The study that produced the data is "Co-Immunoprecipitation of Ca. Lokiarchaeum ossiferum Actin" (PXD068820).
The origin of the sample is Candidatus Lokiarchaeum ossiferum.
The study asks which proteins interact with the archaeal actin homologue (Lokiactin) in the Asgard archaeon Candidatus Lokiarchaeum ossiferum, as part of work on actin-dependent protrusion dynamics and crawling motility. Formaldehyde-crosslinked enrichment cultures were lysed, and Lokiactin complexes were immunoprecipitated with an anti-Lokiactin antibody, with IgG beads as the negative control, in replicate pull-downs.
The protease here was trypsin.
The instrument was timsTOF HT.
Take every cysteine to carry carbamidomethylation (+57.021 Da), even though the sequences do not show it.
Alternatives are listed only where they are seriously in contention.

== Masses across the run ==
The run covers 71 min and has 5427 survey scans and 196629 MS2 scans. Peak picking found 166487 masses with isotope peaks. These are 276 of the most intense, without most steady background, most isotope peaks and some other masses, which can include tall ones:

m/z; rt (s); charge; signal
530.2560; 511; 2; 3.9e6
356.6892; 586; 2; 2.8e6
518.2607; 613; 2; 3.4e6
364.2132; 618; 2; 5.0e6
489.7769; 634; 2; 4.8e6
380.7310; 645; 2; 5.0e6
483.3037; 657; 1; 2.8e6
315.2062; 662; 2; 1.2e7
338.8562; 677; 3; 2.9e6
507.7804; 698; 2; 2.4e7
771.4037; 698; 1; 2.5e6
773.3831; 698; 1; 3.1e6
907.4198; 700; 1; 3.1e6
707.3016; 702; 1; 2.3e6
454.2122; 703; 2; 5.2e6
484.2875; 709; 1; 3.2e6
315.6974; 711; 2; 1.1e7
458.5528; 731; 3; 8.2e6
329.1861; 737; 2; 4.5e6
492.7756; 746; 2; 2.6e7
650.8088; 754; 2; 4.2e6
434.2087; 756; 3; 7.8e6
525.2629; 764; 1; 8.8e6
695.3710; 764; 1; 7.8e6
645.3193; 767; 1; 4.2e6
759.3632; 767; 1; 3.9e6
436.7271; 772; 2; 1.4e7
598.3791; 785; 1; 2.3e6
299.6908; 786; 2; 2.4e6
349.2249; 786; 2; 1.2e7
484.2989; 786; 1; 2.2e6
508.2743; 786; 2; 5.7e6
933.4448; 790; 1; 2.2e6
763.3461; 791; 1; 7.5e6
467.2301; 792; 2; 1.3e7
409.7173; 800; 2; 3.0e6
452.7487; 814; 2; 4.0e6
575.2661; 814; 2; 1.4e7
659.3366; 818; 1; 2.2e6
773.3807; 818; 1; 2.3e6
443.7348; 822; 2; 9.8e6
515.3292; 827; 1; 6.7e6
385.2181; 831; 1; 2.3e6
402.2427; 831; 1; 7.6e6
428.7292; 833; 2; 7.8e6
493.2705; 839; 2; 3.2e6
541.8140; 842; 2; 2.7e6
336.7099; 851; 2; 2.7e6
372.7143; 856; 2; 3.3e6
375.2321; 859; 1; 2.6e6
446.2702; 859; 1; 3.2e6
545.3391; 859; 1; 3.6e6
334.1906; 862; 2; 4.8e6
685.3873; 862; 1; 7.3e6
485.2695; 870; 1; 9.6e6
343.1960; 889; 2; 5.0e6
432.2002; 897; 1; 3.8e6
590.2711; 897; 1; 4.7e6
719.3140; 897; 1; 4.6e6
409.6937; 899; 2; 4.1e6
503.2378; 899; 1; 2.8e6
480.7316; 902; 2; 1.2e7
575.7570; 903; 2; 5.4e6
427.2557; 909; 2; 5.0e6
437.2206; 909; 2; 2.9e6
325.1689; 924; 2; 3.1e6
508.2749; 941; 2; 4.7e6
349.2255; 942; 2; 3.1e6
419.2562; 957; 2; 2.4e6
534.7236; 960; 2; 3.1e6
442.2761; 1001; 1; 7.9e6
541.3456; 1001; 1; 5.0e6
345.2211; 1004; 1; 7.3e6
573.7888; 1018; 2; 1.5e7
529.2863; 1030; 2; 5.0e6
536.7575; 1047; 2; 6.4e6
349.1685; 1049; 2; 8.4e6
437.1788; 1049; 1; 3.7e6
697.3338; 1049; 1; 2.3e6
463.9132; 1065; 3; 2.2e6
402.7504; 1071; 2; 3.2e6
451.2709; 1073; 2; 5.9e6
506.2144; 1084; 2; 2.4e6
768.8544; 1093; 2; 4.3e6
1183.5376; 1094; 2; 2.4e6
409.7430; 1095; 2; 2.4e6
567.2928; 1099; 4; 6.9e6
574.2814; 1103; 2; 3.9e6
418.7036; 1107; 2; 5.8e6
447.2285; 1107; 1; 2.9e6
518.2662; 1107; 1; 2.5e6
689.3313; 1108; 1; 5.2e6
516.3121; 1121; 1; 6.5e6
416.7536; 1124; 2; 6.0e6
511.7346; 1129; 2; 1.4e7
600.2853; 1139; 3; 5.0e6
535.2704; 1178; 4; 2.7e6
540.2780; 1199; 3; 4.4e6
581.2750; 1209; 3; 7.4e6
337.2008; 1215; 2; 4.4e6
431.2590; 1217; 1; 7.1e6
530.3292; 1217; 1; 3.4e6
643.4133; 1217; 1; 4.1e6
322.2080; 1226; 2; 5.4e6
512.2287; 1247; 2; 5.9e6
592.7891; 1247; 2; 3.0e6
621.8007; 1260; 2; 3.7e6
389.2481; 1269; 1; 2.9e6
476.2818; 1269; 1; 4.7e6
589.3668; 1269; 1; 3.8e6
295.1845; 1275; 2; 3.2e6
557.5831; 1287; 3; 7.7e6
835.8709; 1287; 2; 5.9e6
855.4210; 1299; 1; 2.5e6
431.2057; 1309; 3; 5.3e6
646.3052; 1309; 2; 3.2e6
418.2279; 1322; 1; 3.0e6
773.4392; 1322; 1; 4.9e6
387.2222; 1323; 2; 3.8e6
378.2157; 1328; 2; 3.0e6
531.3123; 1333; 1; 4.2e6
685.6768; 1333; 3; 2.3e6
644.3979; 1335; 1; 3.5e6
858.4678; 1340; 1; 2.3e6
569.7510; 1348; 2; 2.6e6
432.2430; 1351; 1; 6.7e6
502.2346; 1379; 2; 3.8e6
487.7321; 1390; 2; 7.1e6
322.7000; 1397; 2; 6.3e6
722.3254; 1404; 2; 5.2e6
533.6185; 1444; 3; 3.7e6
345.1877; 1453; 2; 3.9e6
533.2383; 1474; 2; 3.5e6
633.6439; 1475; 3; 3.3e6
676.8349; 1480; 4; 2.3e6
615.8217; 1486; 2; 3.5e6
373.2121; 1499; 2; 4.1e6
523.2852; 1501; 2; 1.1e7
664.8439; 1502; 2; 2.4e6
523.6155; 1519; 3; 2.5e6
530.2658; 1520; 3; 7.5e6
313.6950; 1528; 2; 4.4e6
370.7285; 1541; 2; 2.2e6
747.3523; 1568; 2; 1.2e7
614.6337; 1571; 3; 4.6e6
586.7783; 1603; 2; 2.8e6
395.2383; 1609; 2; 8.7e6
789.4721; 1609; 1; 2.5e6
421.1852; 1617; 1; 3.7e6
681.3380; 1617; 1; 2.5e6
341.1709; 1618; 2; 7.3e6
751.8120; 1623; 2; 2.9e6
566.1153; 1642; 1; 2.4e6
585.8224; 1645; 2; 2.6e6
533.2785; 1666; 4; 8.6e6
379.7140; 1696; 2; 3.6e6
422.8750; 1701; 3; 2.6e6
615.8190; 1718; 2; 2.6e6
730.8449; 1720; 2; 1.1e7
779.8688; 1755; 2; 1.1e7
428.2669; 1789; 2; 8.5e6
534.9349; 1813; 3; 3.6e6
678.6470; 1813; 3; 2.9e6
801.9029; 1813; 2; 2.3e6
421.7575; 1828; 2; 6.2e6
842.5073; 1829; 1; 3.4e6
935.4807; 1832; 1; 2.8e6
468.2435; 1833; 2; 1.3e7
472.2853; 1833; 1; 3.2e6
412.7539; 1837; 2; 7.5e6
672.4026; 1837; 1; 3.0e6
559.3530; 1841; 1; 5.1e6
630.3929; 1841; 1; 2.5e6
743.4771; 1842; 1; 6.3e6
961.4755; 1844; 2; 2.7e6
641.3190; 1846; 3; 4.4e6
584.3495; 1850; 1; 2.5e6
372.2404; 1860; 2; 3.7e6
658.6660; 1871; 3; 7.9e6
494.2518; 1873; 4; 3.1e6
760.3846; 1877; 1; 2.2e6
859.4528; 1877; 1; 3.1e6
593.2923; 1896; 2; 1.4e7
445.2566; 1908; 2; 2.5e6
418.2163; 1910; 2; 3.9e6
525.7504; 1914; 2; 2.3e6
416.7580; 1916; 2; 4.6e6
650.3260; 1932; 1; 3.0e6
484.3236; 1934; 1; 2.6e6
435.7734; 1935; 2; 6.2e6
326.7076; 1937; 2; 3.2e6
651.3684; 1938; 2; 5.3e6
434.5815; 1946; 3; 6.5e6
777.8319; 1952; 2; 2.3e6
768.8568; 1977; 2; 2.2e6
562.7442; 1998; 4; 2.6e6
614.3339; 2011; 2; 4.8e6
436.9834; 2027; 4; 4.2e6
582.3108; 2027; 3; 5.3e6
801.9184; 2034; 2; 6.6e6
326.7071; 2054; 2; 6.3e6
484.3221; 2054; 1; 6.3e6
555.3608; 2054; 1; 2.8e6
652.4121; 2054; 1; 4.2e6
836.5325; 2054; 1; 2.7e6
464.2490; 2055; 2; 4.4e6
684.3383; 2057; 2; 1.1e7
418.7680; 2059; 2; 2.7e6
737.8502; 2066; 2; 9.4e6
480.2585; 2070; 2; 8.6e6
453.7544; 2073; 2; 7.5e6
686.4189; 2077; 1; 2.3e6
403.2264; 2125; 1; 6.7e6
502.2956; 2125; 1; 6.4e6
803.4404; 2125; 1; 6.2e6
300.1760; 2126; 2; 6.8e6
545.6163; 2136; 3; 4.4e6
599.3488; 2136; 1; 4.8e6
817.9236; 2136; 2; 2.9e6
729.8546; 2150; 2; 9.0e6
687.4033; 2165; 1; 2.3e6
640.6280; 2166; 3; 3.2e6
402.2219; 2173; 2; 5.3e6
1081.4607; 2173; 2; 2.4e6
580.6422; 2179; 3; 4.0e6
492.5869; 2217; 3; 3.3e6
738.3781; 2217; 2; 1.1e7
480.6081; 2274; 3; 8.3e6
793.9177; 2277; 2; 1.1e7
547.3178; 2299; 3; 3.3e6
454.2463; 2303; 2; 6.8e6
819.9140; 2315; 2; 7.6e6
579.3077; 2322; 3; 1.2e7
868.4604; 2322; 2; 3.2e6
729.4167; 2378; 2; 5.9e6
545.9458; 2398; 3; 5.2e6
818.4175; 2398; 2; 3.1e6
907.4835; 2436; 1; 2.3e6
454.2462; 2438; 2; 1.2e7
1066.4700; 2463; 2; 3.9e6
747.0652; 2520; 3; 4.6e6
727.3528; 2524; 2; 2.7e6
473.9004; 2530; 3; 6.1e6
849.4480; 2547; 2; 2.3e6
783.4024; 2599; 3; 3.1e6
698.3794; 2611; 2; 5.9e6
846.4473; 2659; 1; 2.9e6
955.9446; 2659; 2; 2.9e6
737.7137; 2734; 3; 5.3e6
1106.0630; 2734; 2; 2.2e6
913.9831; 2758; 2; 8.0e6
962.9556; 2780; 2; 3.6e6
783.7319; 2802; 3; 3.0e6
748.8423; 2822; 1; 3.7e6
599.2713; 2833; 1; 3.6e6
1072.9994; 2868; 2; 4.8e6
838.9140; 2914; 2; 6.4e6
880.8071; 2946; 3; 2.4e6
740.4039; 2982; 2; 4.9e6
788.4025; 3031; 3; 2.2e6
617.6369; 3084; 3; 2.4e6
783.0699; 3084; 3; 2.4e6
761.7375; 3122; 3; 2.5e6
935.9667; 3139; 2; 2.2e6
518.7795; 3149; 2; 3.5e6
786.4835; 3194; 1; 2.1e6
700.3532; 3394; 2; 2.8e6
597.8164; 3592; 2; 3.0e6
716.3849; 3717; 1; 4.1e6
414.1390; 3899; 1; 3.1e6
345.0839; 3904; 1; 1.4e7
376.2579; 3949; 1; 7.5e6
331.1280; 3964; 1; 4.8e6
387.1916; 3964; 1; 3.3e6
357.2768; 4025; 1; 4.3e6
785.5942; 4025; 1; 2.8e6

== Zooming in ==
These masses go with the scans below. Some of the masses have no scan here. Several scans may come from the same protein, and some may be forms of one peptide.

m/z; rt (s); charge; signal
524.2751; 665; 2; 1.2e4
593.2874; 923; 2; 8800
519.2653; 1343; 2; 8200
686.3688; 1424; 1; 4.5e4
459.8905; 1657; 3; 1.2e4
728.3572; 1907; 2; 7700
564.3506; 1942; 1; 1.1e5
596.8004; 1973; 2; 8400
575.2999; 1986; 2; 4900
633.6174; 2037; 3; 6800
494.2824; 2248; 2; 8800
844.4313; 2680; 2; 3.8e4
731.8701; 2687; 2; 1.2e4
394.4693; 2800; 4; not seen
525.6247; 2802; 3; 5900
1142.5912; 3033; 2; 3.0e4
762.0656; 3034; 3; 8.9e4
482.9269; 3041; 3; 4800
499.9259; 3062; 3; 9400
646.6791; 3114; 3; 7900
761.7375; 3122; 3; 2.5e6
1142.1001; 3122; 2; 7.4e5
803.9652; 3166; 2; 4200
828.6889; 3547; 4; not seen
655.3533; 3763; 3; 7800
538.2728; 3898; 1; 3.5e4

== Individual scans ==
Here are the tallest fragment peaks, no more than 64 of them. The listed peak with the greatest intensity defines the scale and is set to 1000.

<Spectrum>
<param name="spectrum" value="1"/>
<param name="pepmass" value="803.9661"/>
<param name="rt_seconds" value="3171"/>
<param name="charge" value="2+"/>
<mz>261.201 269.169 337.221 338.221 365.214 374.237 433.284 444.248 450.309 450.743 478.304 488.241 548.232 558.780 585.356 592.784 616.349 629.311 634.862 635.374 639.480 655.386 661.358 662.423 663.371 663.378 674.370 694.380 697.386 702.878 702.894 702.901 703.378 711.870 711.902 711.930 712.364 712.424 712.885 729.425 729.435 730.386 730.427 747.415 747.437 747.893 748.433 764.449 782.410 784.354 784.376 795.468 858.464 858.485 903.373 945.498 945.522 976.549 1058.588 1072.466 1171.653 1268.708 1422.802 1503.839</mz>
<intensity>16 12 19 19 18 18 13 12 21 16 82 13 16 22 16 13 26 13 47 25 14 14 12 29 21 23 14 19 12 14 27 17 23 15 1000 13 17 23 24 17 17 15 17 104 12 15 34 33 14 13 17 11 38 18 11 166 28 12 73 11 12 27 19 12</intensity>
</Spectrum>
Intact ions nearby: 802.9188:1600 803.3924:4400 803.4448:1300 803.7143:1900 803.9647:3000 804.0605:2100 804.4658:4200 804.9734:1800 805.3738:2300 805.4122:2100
Assigned peaks: 711.902 -> y13^2+ | 945.498 -> y8 | 747.415 -> y14^2+ | 478.304 -> int PGPII | 1058.588 -> y9 | 634.862 -> y11^2+ | 858.464 -> y7 | 662.423 -> b7 | 1268.708 -> y11 | 702.894 -> y13-H2O^2+ | 616.349 -> y5 | 703.378 -> y13-NH3^2+ | 663.378 -> y12^2+ | 1422.802 -> y13 | 374.237 -> y3 | 729.425 -> y6 | 1171.653 -> y10
Putative peptide: IAPGPIISELNQNLK (99%)
From: Large ribosomal subunit protein uL10 (rpl10, A0ABY6HZQ0)

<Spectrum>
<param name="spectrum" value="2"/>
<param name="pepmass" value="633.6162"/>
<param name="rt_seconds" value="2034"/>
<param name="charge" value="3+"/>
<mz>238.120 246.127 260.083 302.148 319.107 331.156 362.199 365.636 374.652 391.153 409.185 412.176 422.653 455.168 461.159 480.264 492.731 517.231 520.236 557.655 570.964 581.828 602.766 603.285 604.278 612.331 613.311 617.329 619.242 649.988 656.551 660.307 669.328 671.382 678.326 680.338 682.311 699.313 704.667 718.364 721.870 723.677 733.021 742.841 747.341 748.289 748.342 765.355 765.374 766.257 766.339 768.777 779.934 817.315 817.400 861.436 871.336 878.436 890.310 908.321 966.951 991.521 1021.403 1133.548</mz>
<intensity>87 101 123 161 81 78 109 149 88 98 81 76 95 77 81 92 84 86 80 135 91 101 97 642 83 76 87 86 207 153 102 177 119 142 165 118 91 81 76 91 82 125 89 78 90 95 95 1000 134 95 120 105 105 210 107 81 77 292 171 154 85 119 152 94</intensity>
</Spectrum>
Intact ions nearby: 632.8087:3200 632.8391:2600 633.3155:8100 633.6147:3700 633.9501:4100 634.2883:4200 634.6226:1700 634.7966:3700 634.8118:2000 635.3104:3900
Assigned peaks: 765.355 -> y7 | 603.285 -> y5-H2O | 878.436 -> y8 | 619.242 -> b7 | 660.307 -> y6-H2O | 890.310 -> b9-H2O | 678.326 -> y6 | 302.148 -> y5-H2O^2+ | 908.321 -> b9 | 1021.403 -> b10 | 991.521 -> y9 | 362.199 -> y3 | 817.400 -> y16-H2O^2+ | 748.289 -> b8 | 1133.548 -> y10-H2O | 682.311 -> y12-H2O^2+ | 747.341 -> y7-H2O | 604.278 -> y5-NH3 | 319.107 -> b3 | 331.156 -> y6-NH3^2+
Putative peptide: SCAAAGTECLISGW[Oxidation]GNTK (35%)
From: Trypsin (P00761, Sus scrofa), a common contaminant, if the peptide is right

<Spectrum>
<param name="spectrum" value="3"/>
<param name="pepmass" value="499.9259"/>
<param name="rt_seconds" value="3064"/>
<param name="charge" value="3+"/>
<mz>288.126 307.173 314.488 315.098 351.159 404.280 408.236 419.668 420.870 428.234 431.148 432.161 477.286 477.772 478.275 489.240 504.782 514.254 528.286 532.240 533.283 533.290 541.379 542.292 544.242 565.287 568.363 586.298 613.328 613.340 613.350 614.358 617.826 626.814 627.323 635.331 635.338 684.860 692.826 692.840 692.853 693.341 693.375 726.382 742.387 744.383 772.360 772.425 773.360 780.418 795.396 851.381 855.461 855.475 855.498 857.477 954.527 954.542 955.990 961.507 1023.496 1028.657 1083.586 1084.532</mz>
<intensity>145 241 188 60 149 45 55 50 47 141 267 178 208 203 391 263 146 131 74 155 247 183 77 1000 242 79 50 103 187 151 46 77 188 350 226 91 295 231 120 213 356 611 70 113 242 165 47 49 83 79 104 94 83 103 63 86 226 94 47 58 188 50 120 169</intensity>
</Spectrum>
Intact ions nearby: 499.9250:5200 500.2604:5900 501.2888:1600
Assigned peaks: 542.292 -> y9^2+ | 626.814 -> y10-NH3^2+ | 544.242 -> b4 | 742.387 -> y6 | 307.173 -> y5^2+ | 692.840 -> y11^2+ | 477.772 -> y8^2+ | 533.290 -> y9-H2O^2+ | 613.340 -> y5 | 428.234 -> y7^2+ | 1083.586 -> y9 | 855.475 -> y7 | 954.542 -> y8 | 635.331 -> y10^2+
Putative peptide: IDWEVLEHISTR (99%)
From: GMP synthase [glutamine-hydrolyzing] (guaA, A0ABY6HYM2)

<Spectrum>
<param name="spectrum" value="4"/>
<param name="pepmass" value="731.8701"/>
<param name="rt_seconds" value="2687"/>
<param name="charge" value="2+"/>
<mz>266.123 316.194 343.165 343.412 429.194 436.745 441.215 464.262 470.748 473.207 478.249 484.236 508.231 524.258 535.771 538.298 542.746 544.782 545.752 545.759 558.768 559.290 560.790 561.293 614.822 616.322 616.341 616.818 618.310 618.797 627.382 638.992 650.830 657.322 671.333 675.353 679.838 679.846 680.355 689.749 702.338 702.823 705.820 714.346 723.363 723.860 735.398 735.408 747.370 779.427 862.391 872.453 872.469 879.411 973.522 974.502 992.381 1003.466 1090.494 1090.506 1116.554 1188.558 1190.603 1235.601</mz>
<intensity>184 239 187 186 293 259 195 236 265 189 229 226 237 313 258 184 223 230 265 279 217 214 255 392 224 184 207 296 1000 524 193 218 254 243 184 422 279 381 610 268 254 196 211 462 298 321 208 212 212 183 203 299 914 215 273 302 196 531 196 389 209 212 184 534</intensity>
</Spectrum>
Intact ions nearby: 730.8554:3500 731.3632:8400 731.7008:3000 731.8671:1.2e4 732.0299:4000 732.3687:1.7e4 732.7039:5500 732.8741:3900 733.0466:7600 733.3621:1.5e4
Assigned peaks: 618.310 -> y11^2+ | 872.469 -> y8 | 1235.601 -> y11 | 1003.466 -> b9 | 723.860 -> prec-NH3^2+ 13C | 723.363 -> prec-NH3^2+ | 973.522 -> y9 | 436.745 -> y8^2+ | 560.790 -> y10^2+ | 478.249 -> y9-H2O^2+ | 558.768 -> b10^2+ | 735.408 -> y7 | 1116.554 -> b10 | 473.207 -> b4-NH3 | 343.165 -> b3
Putative peptide: NLDFTHGAFLAEK (99%)
From: Adenylosuccinate lyase (NEF87_003996, A0ABY6HW12)

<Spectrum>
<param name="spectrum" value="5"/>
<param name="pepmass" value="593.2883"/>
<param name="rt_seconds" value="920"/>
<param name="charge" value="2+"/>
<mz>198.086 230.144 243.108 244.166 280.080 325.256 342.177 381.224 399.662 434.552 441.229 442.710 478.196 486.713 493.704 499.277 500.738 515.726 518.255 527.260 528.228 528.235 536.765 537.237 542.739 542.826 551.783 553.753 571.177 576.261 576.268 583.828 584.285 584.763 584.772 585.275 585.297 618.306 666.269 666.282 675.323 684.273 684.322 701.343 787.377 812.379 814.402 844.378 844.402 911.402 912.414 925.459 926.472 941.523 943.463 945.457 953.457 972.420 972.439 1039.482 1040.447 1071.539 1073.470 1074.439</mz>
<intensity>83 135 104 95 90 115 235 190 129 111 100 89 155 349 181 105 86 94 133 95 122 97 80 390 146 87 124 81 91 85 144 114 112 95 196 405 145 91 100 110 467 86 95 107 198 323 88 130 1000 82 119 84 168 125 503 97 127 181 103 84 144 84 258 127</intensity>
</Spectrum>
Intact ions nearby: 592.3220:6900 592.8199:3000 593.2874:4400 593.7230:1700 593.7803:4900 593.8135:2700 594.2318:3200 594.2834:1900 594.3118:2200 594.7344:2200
Assigned peaks: 844.402 -> y8 | 943.463 -> y9 | 342.177 -> b3 | 787.377 -> y7 | 584.772 -> prec-NH3^2+ | 381.224 -> y3 | 584.285 -> prec-H2O^2+ | 243.108 -> b2 | 527.260 -> y10-H2O^2+ | 925.459 -> y9-H2O | 1071.539 -> y10 | 1039.482 -> b10
Putative peptide: NQVGSSTMPHK (99%)
From: Adenylosuccinate lyase (NEF87_003996, A0ABY6HW12)

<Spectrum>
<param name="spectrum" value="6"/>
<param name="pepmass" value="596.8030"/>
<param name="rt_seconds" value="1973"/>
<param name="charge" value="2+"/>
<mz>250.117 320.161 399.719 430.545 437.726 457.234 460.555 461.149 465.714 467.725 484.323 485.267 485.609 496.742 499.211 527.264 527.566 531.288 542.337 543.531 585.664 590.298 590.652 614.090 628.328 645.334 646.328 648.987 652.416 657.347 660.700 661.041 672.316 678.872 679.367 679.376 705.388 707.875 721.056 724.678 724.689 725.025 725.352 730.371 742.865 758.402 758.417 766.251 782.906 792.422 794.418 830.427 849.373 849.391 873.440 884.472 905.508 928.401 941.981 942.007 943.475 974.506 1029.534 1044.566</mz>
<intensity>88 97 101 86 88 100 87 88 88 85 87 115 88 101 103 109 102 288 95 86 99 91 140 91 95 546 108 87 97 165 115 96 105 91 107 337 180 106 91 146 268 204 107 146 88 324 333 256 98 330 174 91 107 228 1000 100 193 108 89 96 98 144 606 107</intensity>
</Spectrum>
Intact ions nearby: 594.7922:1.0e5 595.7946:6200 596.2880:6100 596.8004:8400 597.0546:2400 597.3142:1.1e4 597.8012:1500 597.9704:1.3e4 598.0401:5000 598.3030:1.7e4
Assigned peaks: 873.440 -> y7 | 1029.534 -> y9 | 645.334 -> y5 | 758.417 -> y6 | 531.288 -> y4 | 320.161 -> b3
Putative peptide: YGVDLNEQVR (99%)
From: HEAT repeat domain-containing protein (NEF87_002451, A0ABY6HRN5)

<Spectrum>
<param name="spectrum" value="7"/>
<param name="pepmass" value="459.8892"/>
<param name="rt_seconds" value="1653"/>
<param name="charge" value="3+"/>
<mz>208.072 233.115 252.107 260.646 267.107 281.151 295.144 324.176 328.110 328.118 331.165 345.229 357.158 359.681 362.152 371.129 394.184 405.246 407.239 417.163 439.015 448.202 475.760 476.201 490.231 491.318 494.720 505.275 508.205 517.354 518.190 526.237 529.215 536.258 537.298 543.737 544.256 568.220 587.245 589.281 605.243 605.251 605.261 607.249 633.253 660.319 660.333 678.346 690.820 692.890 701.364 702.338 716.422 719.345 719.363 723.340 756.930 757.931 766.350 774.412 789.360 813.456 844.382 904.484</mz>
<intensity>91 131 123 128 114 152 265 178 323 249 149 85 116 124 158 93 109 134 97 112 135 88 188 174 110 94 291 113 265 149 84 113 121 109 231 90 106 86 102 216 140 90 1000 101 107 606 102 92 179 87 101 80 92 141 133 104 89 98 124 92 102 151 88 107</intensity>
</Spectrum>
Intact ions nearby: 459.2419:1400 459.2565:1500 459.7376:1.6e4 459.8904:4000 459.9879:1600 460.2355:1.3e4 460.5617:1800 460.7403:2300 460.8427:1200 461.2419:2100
Assigned peaks: 605.261 -> y5 | 660.319 -> b6 | 328.110 -> int PDD | 295.144 -> b5^2+ | 508.205 -> y4 | 589.281 -> b5 | 476.201 -> b4 | 362.152 -> b3 | 359.681 -> y6^2+ | 587.245 -> y5-H2O | 448.202 -> a4
Putative peptide: SHHNLALPDDMK (99%)
From: GMP synthase [glutamine-hydrolyzing] (guaA, A0ABY6HYM2)

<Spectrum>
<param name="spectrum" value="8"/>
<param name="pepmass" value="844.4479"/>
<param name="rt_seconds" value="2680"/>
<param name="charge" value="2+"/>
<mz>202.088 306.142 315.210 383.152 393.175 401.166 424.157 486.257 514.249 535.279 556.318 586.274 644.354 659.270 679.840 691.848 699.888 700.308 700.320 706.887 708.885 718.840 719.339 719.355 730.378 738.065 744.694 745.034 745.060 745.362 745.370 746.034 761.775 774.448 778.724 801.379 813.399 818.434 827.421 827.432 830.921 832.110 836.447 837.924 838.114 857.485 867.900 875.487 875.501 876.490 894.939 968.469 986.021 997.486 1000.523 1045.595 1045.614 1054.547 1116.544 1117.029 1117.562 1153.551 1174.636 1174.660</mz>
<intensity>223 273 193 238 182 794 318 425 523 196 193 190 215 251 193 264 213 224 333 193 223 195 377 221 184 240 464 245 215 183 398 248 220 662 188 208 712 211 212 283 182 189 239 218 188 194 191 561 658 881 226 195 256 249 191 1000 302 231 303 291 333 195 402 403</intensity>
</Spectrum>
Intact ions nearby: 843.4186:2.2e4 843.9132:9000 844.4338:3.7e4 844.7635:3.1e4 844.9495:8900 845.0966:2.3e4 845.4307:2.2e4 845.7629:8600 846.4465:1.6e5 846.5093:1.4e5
Assigned peaks: 1045.595 -> y10 | 401.166 -> b4 | 813.399 -> b8 | 774.448 -> y7 | 875.501 -> y8 | 514.249 -> b5 | 486.257 -> a5 | 1174.636 -> y11 | 700.320 -> b7 | 1116.544 -> b11 | 997.486 -> b10-H2O | 383.152 -> b4-H2O | 708.885 -> y13^2+ | 699.888 -> y13-H2O^2+ | 857.485 -> y8-H2O
Putative peptide: AEAELEGLTTTAVINR (99%)
From: MoxR family ATPase (NEF87_004460, A0ABY6HXC1)

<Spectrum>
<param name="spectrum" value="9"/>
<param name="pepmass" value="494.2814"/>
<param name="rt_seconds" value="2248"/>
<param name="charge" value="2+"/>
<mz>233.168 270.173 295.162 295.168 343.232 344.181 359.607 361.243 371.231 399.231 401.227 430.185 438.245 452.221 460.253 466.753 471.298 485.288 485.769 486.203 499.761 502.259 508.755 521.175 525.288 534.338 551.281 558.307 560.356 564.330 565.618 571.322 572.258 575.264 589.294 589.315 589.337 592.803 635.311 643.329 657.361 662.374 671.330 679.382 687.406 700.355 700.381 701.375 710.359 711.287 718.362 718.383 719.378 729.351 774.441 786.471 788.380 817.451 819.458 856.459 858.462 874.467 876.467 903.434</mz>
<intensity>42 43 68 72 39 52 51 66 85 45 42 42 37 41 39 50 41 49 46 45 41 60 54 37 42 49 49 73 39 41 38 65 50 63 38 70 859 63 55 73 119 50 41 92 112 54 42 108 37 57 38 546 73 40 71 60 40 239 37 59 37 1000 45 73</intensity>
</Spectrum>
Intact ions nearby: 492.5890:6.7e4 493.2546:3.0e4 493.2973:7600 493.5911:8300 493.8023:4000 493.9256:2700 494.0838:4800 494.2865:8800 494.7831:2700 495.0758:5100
Assigned peaks: 874.467 -> y8 | 589.337 -> y5 | 718.383 -> y6 | 817.451 -> y7 | 371.231 -> a4 | 295.168 -> y5^2+ | 361.243 -> y3 | 571.322 -> y5-H2O | 856.459 -> y8-H2O | 485.769 -> prec-NH3^2+ | 399.231 -> b4 | 700.381 -> y6-H2O | 343.232 -> y3-H2O | 710.359 -> b7-H2O
Putative peptide: LGVEPMTIK (99%)
From: Large ribosomal subunit protein uL10 (rpl10, A0ABY6HZQ0)

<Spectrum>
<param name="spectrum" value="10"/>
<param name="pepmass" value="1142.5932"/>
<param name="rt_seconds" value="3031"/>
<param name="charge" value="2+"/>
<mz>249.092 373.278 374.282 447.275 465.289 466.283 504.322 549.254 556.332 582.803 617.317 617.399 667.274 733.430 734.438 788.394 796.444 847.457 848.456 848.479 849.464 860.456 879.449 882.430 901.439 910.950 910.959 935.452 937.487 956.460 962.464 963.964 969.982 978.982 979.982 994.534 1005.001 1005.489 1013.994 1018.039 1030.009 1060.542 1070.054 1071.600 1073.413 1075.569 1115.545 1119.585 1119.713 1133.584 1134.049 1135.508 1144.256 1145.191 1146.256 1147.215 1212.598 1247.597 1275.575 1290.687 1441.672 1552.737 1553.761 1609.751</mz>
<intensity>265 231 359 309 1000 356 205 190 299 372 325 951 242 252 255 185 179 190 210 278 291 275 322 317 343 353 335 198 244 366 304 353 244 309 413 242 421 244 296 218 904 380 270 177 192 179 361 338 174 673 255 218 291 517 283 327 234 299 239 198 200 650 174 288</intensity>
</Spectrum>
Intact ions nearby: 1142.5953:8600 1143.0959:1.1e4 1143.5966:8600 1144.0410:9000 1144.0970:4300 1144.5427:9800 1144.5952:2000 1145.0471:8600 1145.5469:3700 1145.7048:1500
Assigned peaks: 465.289 -> b4 | 617.399 -> y5 | 1133.584 -> prec-H2O^2+ | 1552.737 -> b14 | 1060.542 -> b19-H2O^2+ | 956.460 -> b17^2+ | 901.439 -> y16-H2O^2+ | 882.430 -> b16-NH3^2+ | 447.275 -> b4-H2O | 978.982 -> y17^2+ | 937.487 -> b8 | 969.982 -> y17-H2O^2+ | 373.278 -> y3 | 504.322 -> y4 | 847.457 -> y7 | 1075.569 -> y9
Putative peptide: IITHPNFNGNTLDN[Deamidated]DIMLIK (90%)
From: Trypsin (P00761, Sus scrofa), a common contaminant

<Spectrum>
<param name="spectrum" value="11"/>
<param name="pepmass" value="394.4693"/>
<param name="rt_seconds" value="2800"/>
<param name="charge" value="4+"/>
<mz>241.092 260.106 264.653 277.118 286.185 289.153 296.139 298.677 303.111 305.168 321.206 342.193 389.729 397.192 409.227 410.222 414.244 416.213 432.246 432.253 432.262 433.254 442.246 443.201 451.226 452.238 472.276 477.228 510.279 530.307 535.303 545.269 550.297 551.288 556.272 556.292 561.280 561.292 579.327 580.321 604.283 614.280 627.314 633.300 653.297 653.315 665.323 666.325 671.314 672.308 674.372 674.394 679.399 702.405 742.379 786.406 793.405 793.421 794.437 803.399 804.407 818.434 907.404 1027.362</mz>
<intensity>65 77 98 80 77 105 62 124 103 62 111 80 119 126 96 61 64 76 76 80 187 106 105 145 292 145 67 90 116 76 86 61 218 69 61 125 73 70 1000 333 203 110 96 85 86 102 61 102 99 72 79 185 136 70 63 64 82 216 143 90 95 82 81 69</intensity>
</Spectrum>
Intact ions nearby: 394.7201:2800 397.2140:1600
Assigned peaks: 579.327 -> y4 | 793.421 -> y6 | 432.253 -> y3 | 286.185 -> y2-NH3 | 414.244 -> y3-H2O
Putative peptide: IIGHTFIDVFERK (90%)
From: GMP synthase [glutamine-hydrolyzing] (guaA, A0ABY6HYM2)

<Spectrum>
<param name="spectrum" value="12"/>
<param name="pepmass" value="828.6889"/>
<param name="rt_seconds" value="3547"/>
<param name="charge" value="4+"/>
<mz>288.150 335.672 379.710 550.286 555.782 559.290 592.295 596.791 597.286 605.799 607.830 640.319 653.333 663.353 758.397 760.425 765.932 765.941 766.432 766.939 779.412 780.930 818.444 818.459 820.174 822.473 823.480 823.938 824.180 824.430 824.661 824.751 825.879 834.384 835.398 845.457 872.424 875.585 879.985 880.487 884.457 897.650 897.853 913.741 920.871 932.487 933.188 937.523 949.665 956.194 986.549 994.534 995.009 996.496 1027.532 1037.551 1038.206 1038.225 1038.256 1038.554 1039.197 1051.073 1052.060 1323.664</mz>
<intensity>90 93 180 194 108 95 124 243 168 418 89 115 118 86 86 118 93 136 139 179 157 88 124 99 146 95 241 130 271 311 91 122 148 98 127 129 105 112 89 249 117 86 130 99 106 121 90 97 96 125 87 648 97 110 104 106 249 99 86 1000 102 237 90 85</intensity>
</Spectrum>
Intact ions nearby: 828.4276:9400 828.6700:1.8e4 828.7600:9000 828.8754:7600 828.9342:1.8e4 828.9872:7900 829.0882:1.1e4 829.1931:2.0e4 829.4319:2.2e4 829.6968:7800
Assigned peaks: 994.534 -> y18^2+ | 605.799 -> b11^2+ | 824.430 -> b7 | 824.180 -> prec-NH3^4+ | 880.487 -> y16^2+ 13C | 596.791 -> b11-H2O^2+ | 1051.073 -> y19^2+ | 379.710 -> y7^2+ | 597.286 -> b11-NH3^2+ | 825.879 -> b15-NH3^2+ | 765.941 -> y14^2+ | 823.938 -> prec-H2O^4+ | 845.457 -> y8 | 932.487 -> y9 | 653.333 -> b12-H2O^2+ | 834.384 -> b15^2+ | 822.473 -> y15^2+ | 879.985 -> y16^2+ | 663.353 -> y18^3+ | 1323.664 -> b12
Putative peptide: IITHPN[Deamidated]FNGNTLDNDIMLIKLSSPATLNSR with an M+1 precursor (90%)
From: Trypsin (P00761, Sus scrofa), a common contaminant

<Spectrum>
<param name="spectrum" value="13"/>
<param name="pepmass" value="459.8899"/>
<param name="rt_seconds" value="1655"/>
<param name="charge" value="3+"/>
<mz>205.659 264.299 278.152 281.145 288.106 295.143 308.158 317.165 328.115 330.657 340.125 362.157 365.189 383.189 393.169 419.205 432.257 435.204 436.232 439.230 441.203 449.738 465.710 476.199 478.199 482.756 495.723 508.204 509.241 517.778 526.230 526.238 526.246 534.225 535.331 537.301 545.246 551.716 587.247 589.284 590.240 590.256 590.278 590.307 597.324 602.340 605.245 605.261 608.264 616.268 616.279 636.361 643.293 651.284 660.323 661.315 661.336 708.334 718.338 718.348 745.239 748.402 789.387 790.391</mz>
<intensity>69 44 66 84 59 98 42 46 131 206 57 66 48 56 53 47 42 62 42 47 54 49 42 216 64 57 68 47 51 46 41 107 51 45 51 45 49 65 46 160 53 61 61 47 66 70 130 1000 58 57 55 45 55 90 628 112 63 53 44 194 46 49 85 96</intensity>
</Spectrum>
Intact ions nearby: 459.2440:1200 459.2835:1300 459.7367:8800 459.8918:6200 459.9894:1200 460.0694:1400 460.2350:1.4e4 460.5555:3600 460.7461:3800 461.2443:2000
The same precursor as scan 7 and at about the same time. The peaks in common include that scan's b3, b4, b5, b5^2+, b6, y4 and y5.
Assigned peaks: 605.261 -> y5 | 660.323 -> b6 | 476.199 -> b4 | 718.348 -> y6 | 589.284 -> b5 | 328.115 -> int PDD | 295.143 -> b5^2+ | 789.387 -> y7 | 278.152 -> y2 | 362.157 -> b3 | 616.279 -> b11^2+ | 643.293 -> b6-NH3 | 508.204 -> y4 | 587.247 -> y5-H2O | 436.232 -> int HNLA
Putative peptide: SHHNLALPDDMK (99%)
From: GMP synthase [glutamine-hydrolyzing] (guaA, A0ABY6HYM2)

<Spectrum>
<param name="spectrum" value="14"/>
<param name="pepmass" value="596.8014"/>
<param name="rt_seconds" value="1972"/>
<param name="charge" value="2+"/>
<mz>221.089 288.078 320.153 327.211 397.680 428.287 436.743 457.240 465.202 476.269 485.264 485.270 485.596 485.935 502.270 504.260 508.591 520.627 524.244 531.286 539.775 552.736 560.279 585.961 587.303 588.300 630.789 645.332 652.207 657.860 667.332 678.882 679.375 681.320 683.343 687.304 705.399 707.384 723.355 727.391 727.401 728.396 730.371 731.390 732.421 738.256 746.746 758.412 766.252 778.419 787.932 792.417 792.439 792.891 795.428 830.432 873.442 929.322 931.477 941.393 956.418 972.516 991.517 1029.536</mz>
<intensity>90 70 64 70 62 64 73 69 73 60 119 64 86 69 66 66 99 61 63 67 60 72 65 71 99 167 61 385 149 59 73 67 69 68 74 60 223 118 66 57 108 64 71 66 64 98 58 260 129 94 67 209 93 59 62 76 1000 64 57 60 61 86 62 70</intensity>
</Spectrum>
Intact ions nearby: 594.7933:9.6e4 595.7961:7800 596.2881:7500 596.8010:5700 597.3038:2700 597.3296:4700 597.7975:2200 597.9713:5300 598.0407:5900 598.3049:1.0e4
The same precursor as scan 6 and at about the same time. The peaks in common include scan 6's y4, y5, y6, y7 and y9.
Assigned peaks: 873.442 -> y7 | 645.332 -> y5 | 758.412 -> y6 | 588.300 -> prec-NH3^2+ | 221.089 -> b2 | 972.516 -> y8 | 1029.536 -> y9 | 531.286 -> y4
Putative peptide: YGVDLNEQVR (99%)
From: HEAT repeat domain-containing protein (NEF87_002451, A0ABY6HRN5)

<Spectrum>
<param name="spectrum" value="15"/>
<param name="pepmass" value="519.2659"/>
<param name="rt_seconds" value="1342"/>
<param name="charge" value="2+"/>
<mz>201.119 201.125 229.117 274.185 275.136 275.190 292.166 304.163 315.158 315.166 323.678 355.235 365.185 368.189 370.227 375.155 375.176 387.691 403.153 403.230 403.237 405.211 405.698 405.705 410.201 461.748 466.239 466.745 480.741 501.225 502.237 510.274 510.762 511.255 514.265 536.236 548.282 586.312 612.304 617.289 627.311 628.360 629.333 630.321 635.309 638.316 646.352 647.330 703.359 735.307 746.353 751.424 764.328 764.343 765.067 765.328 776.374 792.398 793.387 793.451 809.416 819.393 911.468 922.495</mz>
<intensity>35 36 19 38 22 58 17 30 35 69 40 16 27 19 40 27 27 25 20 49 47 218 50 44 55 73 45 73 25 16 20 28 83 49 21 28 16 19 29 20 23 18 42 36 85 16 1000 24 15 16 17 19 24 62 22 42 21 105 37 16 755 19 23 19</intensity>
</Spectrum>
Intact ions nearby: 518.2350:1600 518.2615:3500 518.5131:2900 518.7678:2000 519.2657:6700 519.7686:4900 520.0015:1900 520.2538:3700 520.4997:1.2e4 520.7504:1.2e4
Assigned peaks: 646.352 -> y5 | 809.416 -> y6 | 405.211 -> y6^2+ | 792.398 -> y6-NH3 | 635.309 -> b5 | 510.762 -> prec-NH3^2+ | 461.748 -> y7^2+ | 315.166 -> y5-NH3^2+ | 764.343 -> b6 | 403.230 -> y3 | 629.333 -> y5-NH3 | 323.678 -> y5^2+ | 274.185 -> y2 | 201.125 -> a2 | 536.236 -> int YKDE | 617.289 -> b5-H2O | 229.117 -> b2 | 922.495 -> y7 | 292.166 -> int YK | 501.225 -> y4-NH3
Putative peptide: DLYKDEVR (99%)
From: GMP synthase [glutamine-hydrolyzing] (guaA, A0ABY6HYM2)

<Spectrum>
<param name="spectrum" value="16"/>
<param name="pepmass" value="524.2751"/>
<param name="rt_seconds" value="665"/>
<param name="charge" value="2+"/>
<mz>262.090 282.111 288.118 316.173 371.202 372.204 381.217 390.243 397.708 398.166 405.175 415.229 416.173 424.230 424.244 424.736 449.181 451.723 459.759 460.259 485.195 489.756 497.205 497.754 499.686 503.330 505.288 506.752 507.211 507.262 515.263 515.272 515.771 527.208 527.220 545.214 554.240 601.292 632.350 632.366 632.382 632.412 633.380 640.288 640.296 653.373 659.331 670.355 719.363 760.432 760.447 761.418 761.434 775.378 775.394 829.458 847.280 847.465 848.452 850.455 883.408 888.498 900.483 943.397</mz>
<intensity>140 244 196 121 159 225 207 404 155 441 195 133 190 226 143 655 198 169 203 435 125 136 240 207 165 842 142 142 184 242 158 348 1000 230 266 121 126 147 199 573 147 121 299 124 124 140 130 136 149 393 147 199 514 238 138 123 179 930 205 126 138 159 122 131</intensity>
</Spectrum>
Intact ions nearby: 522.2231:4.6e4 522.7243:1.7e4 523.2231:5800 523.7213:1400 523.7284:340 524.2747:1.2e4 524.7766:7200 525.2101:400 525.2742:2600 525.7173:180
Assigned peaks: 515.771 -> prec-NH3^2+ | 847.465 -> y7 | 503.330 -> y4 | 632.366 -> y5 | 398.166 -> b4-H2O | 390.243 -> y3 | 760.432 -> y6 | 515.272 -> prec-H2O^2+ | 527.208 -> b5-H2O | 424.230 -> y7^2+ | 372.204 -> y6-NH3^2+ | 459.759 -> y8^2+ | 288.118 -> b3 | 416.173 -> b4 | 883.408 -> b8-H2O | 415.229 -> y7-H2O^2+ | 640.296 -> b6-H2O | 829.458 -> y7-H2O | 900.483 -> y8-H2O | 545.214 -> b5
Putative peptide: EASQEISRK (99%)
From: Adenylosuccinate lyase (NEF87_003996, A0ABY6HW12)

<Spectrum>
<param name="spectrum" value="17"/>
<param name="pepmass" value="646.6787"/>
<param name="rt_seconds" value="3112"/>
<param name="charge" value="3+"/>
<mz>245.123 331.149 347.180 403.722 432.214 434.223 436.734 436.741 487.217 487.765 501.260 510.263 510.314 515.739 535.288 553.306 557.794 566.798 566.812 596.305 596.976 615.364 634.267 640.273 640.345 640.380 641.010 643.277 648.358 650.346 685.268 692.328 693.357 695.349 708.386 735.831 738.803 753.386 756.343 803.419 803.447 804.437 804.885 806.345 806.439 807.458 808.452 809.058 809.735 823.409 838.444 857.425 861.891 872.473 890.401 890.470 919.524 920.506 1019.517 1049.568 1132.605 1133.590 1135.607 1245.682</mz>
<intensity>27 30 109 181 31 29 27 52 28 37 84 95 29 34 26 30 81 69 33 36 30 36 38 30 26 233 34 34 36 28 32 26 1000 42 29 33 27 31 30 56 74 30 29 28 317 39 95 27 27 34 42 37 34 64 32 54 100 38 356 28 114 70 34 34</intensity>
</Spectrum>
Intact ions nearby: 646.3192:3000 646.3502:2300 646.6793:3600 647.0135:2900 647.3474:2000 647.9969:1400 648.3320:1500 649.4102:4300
Assigned peaks: 693.357 -> y6 | 1019.517 -> b9 | 806.439 -> y7 | 640.380 -> b6 | 403.722 -> y7^2+ | 1132.605 -> b10 | 347.180 -> y6^2+ | 919.524 -> y8 | 510.263 -> b9^2+ | 501.260 -> b9-H2O^2+ | 557.794 -> b10-H2O^2+ | 803.447 -> b7 | 566.798 -> b10^2+ | 872.473 -> b8-H2O | 890.470 -> b8 | 596.305 -> y5 | 1245.682 -> b11 | 1135.607 -> y10 | 641.010 -> prec-NH3^3+ | 432.214 -> y4-NH3 | 436.734 -> b8-H2O^2+
Putative peptide: VRDLGVYSEILPFNTSK (90%)
From: GMP synthase [glutamine-hydrolyzing] (guaA, A0ABY6HYM2)

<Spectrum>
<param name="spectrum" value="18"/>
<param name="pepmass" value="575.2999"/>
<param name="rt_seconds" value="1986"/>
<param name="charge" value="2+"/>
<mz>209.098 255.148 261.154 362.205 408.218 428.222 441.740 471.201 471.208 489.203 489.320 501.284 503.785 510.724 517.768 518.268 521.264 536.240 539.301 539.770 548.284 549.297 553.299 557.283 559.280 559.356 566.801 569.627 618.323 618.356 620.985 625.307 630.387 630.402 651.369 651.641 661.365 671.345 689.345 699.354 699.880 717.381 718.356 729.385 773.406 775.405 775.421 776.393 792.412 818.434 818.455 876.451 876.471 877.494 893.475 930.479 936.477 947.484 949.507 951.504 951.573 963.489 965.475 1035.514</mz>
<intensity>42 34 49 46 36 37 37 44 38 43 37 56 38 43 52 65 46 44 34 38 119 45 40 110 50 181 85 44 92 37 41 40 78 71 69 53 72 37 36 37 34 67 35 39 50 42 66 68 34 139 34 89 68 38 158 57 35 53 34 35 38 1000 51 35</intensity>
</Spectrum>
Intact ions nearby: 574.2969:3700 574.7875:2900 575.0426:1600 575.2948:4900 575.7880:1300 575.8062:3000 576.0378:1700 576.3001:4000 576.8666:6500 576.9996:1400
Assigned peaks: 963.489 -> y8 | 548.284 -> y4 | 876.451 -> y7 | 661.365 -> y5 | 261.154 -> y2 | 362.205 -> y3 | 775.405 -> y6
Putative peptide: SVSTNLWTNK (99%)
From: UDP-N-acetylglucosamine 2-epimerase (NEF87_004311, A0ABY6HWX1)

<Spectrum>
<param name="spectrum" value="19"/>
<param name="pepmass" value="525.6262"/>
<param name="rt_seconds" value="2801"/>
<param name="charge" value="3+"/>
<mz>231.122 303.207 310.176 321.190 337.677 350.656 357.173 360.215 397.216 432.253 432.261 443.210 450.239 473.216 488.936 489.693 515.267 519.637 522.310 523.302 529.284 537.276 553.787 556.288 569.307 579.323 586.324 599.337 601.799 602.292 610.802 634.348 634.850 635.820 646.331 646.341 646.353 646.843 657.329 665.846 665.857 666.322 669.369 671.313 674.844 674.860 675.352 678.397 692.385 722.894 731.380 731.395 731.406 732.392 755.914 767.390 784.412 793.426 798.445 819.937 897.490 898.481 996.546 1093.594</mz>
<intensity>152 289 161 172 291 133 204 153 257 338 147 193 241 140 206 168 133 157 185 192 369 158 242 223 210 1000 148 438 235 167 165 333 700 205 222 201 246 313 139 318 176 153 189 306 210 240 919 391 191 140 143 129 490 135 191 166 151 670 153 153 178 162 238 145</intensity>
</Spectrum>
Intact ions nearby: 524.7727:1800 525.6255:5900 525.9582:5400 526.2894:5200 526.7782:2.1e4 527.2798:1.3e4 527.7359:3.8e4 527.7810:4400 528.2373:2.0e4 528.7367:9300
The same neutral mass as scan 11, at another charge and at about the same time. Shared peaks include scan 11's y3, y4 and y6.
Assigned peaks: 579.323 -> y4 | 793.426 -> y6 | 678.397 -> y5 | 432.253 -> y3 | 665.846 -> y11-H2O^2+ | 646.843 -> y10^2+ 13C | 397.216 -> y6^2+ | 450.239 -> y11^3+ | 674.860 -> y11^2+ | 996.546 -> b9 | 569.307 -> y9-NH3^2+ | 646.341 -> y10^2+ | 669.369 -> b6 | 522.310 -> b5 | 897.490 -> b8 | 722.894 -> y12-NH3^2+ | 731.395 -> y12^2+
Putative peptide: IIGHTFIDVFERK (99%)
From: GMP synthase [glutamine-hydrolyzing] (guaA, A0ABY6HYM2)

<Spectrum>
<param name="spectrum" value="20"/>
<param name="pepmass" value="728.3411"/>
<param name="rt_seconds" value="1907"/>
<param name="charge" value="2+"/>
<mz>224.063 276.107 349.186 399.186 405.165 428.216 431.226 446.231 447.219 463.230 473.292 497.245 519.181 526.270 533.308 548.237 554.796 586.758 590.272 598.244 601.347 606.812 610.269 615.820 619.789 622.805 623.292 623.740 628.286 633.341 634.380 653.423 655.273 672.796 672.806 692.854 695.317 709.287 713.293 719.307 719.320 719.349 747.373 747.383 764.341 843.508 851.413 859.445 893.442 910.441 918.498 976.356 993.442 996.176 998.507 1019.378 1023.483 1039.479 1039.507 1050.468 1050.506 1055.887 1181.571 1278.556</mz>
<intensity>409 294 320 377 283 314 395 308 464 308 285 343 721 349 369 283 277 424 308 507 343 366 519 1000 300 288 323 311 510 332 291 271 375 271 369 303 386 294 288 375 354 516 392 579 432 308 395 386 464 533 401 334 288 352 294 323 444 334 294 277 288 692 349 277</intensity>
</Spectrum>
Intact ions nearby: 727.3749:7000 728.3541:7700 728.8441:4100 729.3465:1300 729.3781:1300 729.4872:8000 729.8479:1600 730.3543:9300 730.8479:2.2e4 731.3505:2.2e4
Assigned peaks: 747.383 -> y7 | 910.441 -> y8 | 719.349 -> prec-H2O^2+ | 628.286 -> y11^2+ | 447.219 -> y8-NH3^2+ | 399.186 -> b4-H2O | 1039.479 -> y9 | 633.341 -> y6 | 349.186 -> y3 | 463.230 -> y4 | 709.287 -> b6 | 993.442 -> b9
Putative peptide: ISSEEYNGINAMK (99%)
From: Gelsolin-like domain-containing protein (NEF87_004102, A0ABY6HY72)

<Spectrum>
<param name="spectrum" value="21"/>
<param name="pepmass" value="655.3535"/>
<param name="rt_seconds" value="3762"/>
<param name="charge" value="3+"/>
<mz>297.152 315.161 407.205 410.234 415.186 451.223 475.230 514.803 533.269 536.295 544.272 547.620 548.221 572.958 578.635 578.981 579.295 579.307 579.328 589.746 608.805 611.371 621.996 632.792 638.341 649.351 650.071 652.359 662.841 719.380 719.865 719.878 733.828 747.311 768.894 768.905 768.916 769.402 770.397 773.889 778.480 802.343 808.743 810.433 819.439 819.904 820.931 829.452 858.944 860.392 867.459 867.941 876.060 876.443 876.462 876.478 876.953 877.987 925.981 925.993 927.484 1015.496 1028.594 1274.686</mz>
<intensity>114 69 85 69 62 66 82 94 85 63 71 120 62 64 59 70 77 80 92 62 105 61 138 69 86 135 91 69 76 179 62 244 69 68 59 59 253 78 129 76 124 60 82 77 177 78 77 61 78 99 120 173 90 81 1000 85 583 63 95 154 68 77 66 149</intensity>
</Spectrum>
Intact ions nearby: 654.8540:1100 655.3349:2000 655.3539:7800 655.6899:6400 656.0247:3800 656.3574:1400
Assigned peaks: 876.462 -> y14^2+ | 719.878 -> y11^2+ 13C | 719.380 -> y11^2+ | 819.439 -> y13^2+ | 867.941 -> y14-NH3^2+ | 925.993 -> y15^2+ | 1274.686 -> y10 | 649.351 -> prec-H2O^3+ | 778.480 -> y6 | 867.459 -> y14-H2O^2+ | 514.803 -> y8^2+ | 769.402 -> y12^2+ 13C | 810.433 -> y13-H2O^2+ | 410.234 -> b4-H2O | 768.905 -> y12^2+
Putative peptide: LVNTVYMDHIILEYIK (99%)
From: MoxR family ATPase (NEF87_004460, A0ABY6HXC1)

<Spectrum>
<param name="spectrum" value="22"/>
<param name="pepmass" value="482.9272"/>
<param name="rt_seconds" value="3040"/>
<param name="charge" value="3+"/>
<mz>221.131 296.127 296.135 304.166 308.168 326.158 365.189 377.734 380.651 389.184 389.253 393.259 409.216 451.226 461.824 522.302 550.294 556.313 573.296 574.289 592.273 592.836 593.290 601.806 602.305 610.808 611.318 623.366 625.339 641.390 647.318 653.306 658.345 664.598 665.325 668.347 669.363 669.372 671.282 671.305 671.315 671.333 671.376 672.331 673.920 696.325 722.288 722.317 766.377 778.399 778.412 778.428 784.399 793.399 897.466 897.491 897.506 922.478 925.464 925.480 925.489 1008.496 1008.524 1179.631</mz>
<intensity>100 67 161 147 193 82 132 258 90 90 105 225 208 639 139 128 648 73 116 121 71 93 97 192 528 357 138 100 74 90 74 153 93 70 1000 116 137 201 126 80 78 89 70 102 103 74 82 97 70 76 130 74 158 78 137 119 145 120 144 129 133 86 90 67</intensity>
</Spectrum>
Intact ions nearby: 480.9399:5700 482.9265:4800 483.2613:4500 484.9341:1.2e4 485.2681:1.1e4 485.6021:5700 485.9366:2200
Relative to scan 19, the neutral mass is about 128.10 Da lighter. Recurring here: that scan's b5, b6 and b8. Shifted by that mass, divided by the ion's charge: scan 19's y4 to 451.226 (y3 here), y5 to 550.294 (y4 here), y6 to 665.325 (y5 here), y11^2+ to 610.808 (y10^2+ here).
Assigned peaks: 665.325 -> y5 | 550.294 -> y4 | 451.226 -> y3 | 602.305 -> y10-NH3^2+ | 610.808 -> y10^2+ | 669.372 -> b6 | 601.806 -> y10-H2O^2+ | 296.135 -> int GHT | 304.166 -> y2 | 778.412 -> y6 | 925.480 -> y7 | 522.302 -> b5 | 897.491 -> b8 | 573.296 -> y9-H2O^2+ | 658.345 -> y11-H2O^2+ | 1008.524 -> y8-H2O | 647.318 -> y5-H2O
Putative peptide: IIGHTFIDVFER (99%)
From: GMP synthase [glutamine-hydrolyzing] (guaA, A0ABY6HYM2)

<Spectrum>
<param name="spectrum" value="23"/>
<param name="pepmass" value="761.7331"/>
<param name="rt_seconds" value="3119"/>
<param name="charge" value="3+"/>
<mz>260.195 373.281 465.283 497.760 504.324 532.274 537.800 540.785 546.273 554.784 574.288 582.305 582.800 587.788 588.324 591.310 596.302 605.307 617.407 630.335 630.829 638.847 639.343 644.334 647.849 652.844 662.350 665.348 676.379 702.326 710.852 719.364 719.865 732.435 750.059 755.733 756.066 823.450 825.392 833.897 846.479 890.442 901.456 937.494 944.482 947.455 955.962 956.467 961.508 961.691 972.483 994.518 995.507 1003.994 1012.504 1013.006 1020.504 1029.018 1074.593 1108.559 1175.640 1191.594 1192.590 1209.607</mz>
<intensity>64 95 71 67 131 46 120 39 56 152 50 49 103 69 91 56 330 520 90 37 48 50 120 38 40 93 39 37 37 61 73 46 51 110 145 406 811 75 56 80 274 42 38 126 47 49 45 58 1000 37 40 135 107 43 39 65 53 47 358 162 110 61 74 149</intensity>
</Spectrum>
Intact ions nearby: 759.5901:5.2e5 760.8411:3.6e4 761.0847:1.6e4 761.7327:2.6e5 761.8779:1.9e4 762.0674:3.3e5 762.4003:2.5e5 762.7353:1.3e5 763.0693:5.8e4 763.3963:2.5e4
Relative to scan 10, the neutral mass is about 0.99 Da lighter. Shared peaks include that scan's b4, b8, y3, y4 and y5. Moved by the same mass, divided by the ion's charge: scan 10's b17^2+ to 955.962, y7 to 846.479, y9 to 1074.593.
Assigned peaks: 961.508 -> y8 | 756.066 -> prec-NH3^3+ | 605.307 -> b11^2+ | 755.733 -> prec-H2O^3+ | 1074.593 -> y9 | 596.302 -> b11-H2O^2+ | 846.479 -> y7 | 1108.559 -> b10 | 554.784 -> b10^2+ | 1209.607 -> b11 | 994.518 -> b9 | 504.324 -> y4 | 937.494 -> b8 | 537.800 -> y9^2+ | 1175.640 -> y10 | 732.435 -> y6 | 373.281 -> y3 | 652.844 -> b12-H2O^2+ | 588.324 -> y10^2+ | 617.407 -> y5 | 833.897 -> b15^2+ | 823.450 -> b7 | 1192.590 -> b11-NH3 | 710.852 -> b13-NH3^2+ | 465.283 -> b4 | 497.760 -> b9^2+ | 1013.006 -> b18^2+ 13C | 260.195 -> y2 | 1191.594 -> b11-H2O | 956.467 -> b17^2+ 13C | 825.392 -> b15-NH3^2+ | 546.273 -> b10-NH3^2+ | 1020.504 -> y18-NH3^2+ | 719.865 -> b13^2+ 13C | 947.455 -> b17-NH3^2+ | 1029.018 -> y18^2+ | 944.482 -> y8-NH3 | 719.364 -> b13^2+ | 955.962 -> b17^2+ | 1003.994 -> b18-NH3^2+ | 890.442 -> b16^2+ | 1012.504 -> b18^2+ | 901.456 -> y16-NH3^2+ | 665.348 -> y12-NH3^2+ | 676.379 -> b6
Putative peptide: IITHPNFNGNTLDNDIMLIK (99%)
From: Trypsin (P00761, Sus scrofa), a common contaminant

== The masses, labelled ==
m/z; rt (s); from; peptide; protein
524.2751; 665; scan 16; EASQEISRK; Adenylosuccinate lyase (A0ABY6HW12)
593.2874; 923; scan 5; NQVGSSTMPHK; Adenylosuccinate lyase (A0ABY6HW12)
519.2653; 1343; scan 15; DLYKDEVR; guaA
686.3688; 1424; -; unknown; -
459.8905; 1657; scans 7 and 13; SHHNLALPDDMK; guaA
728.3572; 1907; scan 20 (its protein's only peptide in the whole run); ISSEEYNGINAMK; Gelsolin-like domain-containing protein (A0ABY6HY72) (rests on one peptide)
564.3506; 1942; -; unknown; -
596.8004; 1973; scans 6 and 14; YGVDLNEQVR; HEAT repeat domain-containing protein (A0ABY6HRN5)
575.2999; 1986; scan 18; SVSTNLWTNK; UDP-N-acetylglucosamine 2-epimerase (A0ABY6HWX1)
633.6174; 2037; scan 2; SCAAAGTECLISGW[Oxidation]GNTK (only a guess); Trypsin (P00761) of Sus scrofa, a contaminant, if the peptide is right
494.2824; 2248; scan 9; LGVEPMTIK; rpl10
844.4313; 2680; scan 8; AEAELEGLTTTAVINR; MoxR family ATPase (A0ABY6HXC1)
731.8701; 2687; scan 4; NLDFTHGAFLAEK; Adenylosuccinate lyase (A0ABY6HW12)
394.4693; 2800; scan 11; IIGHTFIDVFERK; guaA
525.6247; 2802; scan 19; IIGHTFIDVFERK; guaA
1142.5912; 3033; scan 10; IITHPNFNGNTLDN[Deamidated]DIMLIK; Trypsin (P00761) of Sus scrofa, a contaminant
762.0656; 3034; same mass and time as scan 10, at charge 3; IITHPNFNGNTLDN[Deamidated]DIMLIK; Trypsin (P00761) of Sus scrofa, a contaminant
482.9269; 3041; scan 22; IIGHTFIDVFER; guaA
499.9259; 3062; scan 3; IDWEVLEHISTR; guaA
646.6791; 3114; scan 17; VRDLGVYSEILPFNTSK; guaA
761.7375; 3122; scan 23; IITHPNFNGNTLDNDIMLIK; Trypsin (P00761) of Sus scrofa, a contaminant
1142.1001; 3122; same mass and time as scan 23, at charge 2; IITHPNFNGNTLDNDIMLIK; Trypsin (P00761) of Sus scrofa, a contaminant
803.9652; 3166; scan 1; IAPGPIISELNQNLK; rpl10
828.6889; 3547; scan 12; IITHPN[Deamidated]FNGNTLDNDIMLIKLSSPATLNSR with an M+1 precursor; Trypsin (P00761) of Sus scrofa, a contaminant
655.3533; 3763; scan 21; LVNTVYMDHIILEYIK; MoxR family ATPase (A0ABY6HXC1)
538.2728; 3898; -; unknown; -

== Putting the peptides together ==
- Scans 1 and 9: 2 peptides of Large ribosomal subunit protein uL10 (rpl10, A0ABY6HZQ0). These scans cover residues 130-144 and 180-188 of its 319 residues.
- Scans 3, 7, 11, 13, 15, 17, 19 and 22: 6 peptides of GMP synthase [glutamine-hydrolyzing] (guaA, A0ABY6HYM2). These scans cover residues 21-37, 301-313, 353-364, 373-380 and 483-494 of its 520 residues.
- Scans 4, 5 and 16: 3 peptides of Adenylosuccinate lyase (NEF87_003996, A0ABY6HW12). These scans cover residues 51-59, 279-289 and 365-377 of its 459 residues.
- Scans 8 and 21: 2 peptides of MoxR family ATPase (NEF87_004460, A0ABY6HXC1). These scans cover residues 219-234 and 295-310 of its 319 residues.
- Scans 10, 12 and 23: 2 peptides of Trypsin (P00761, Sus scrofa), a common contaminant. These scans cover residues 78-107 of its 231 residues. Scan 2 may belong here too.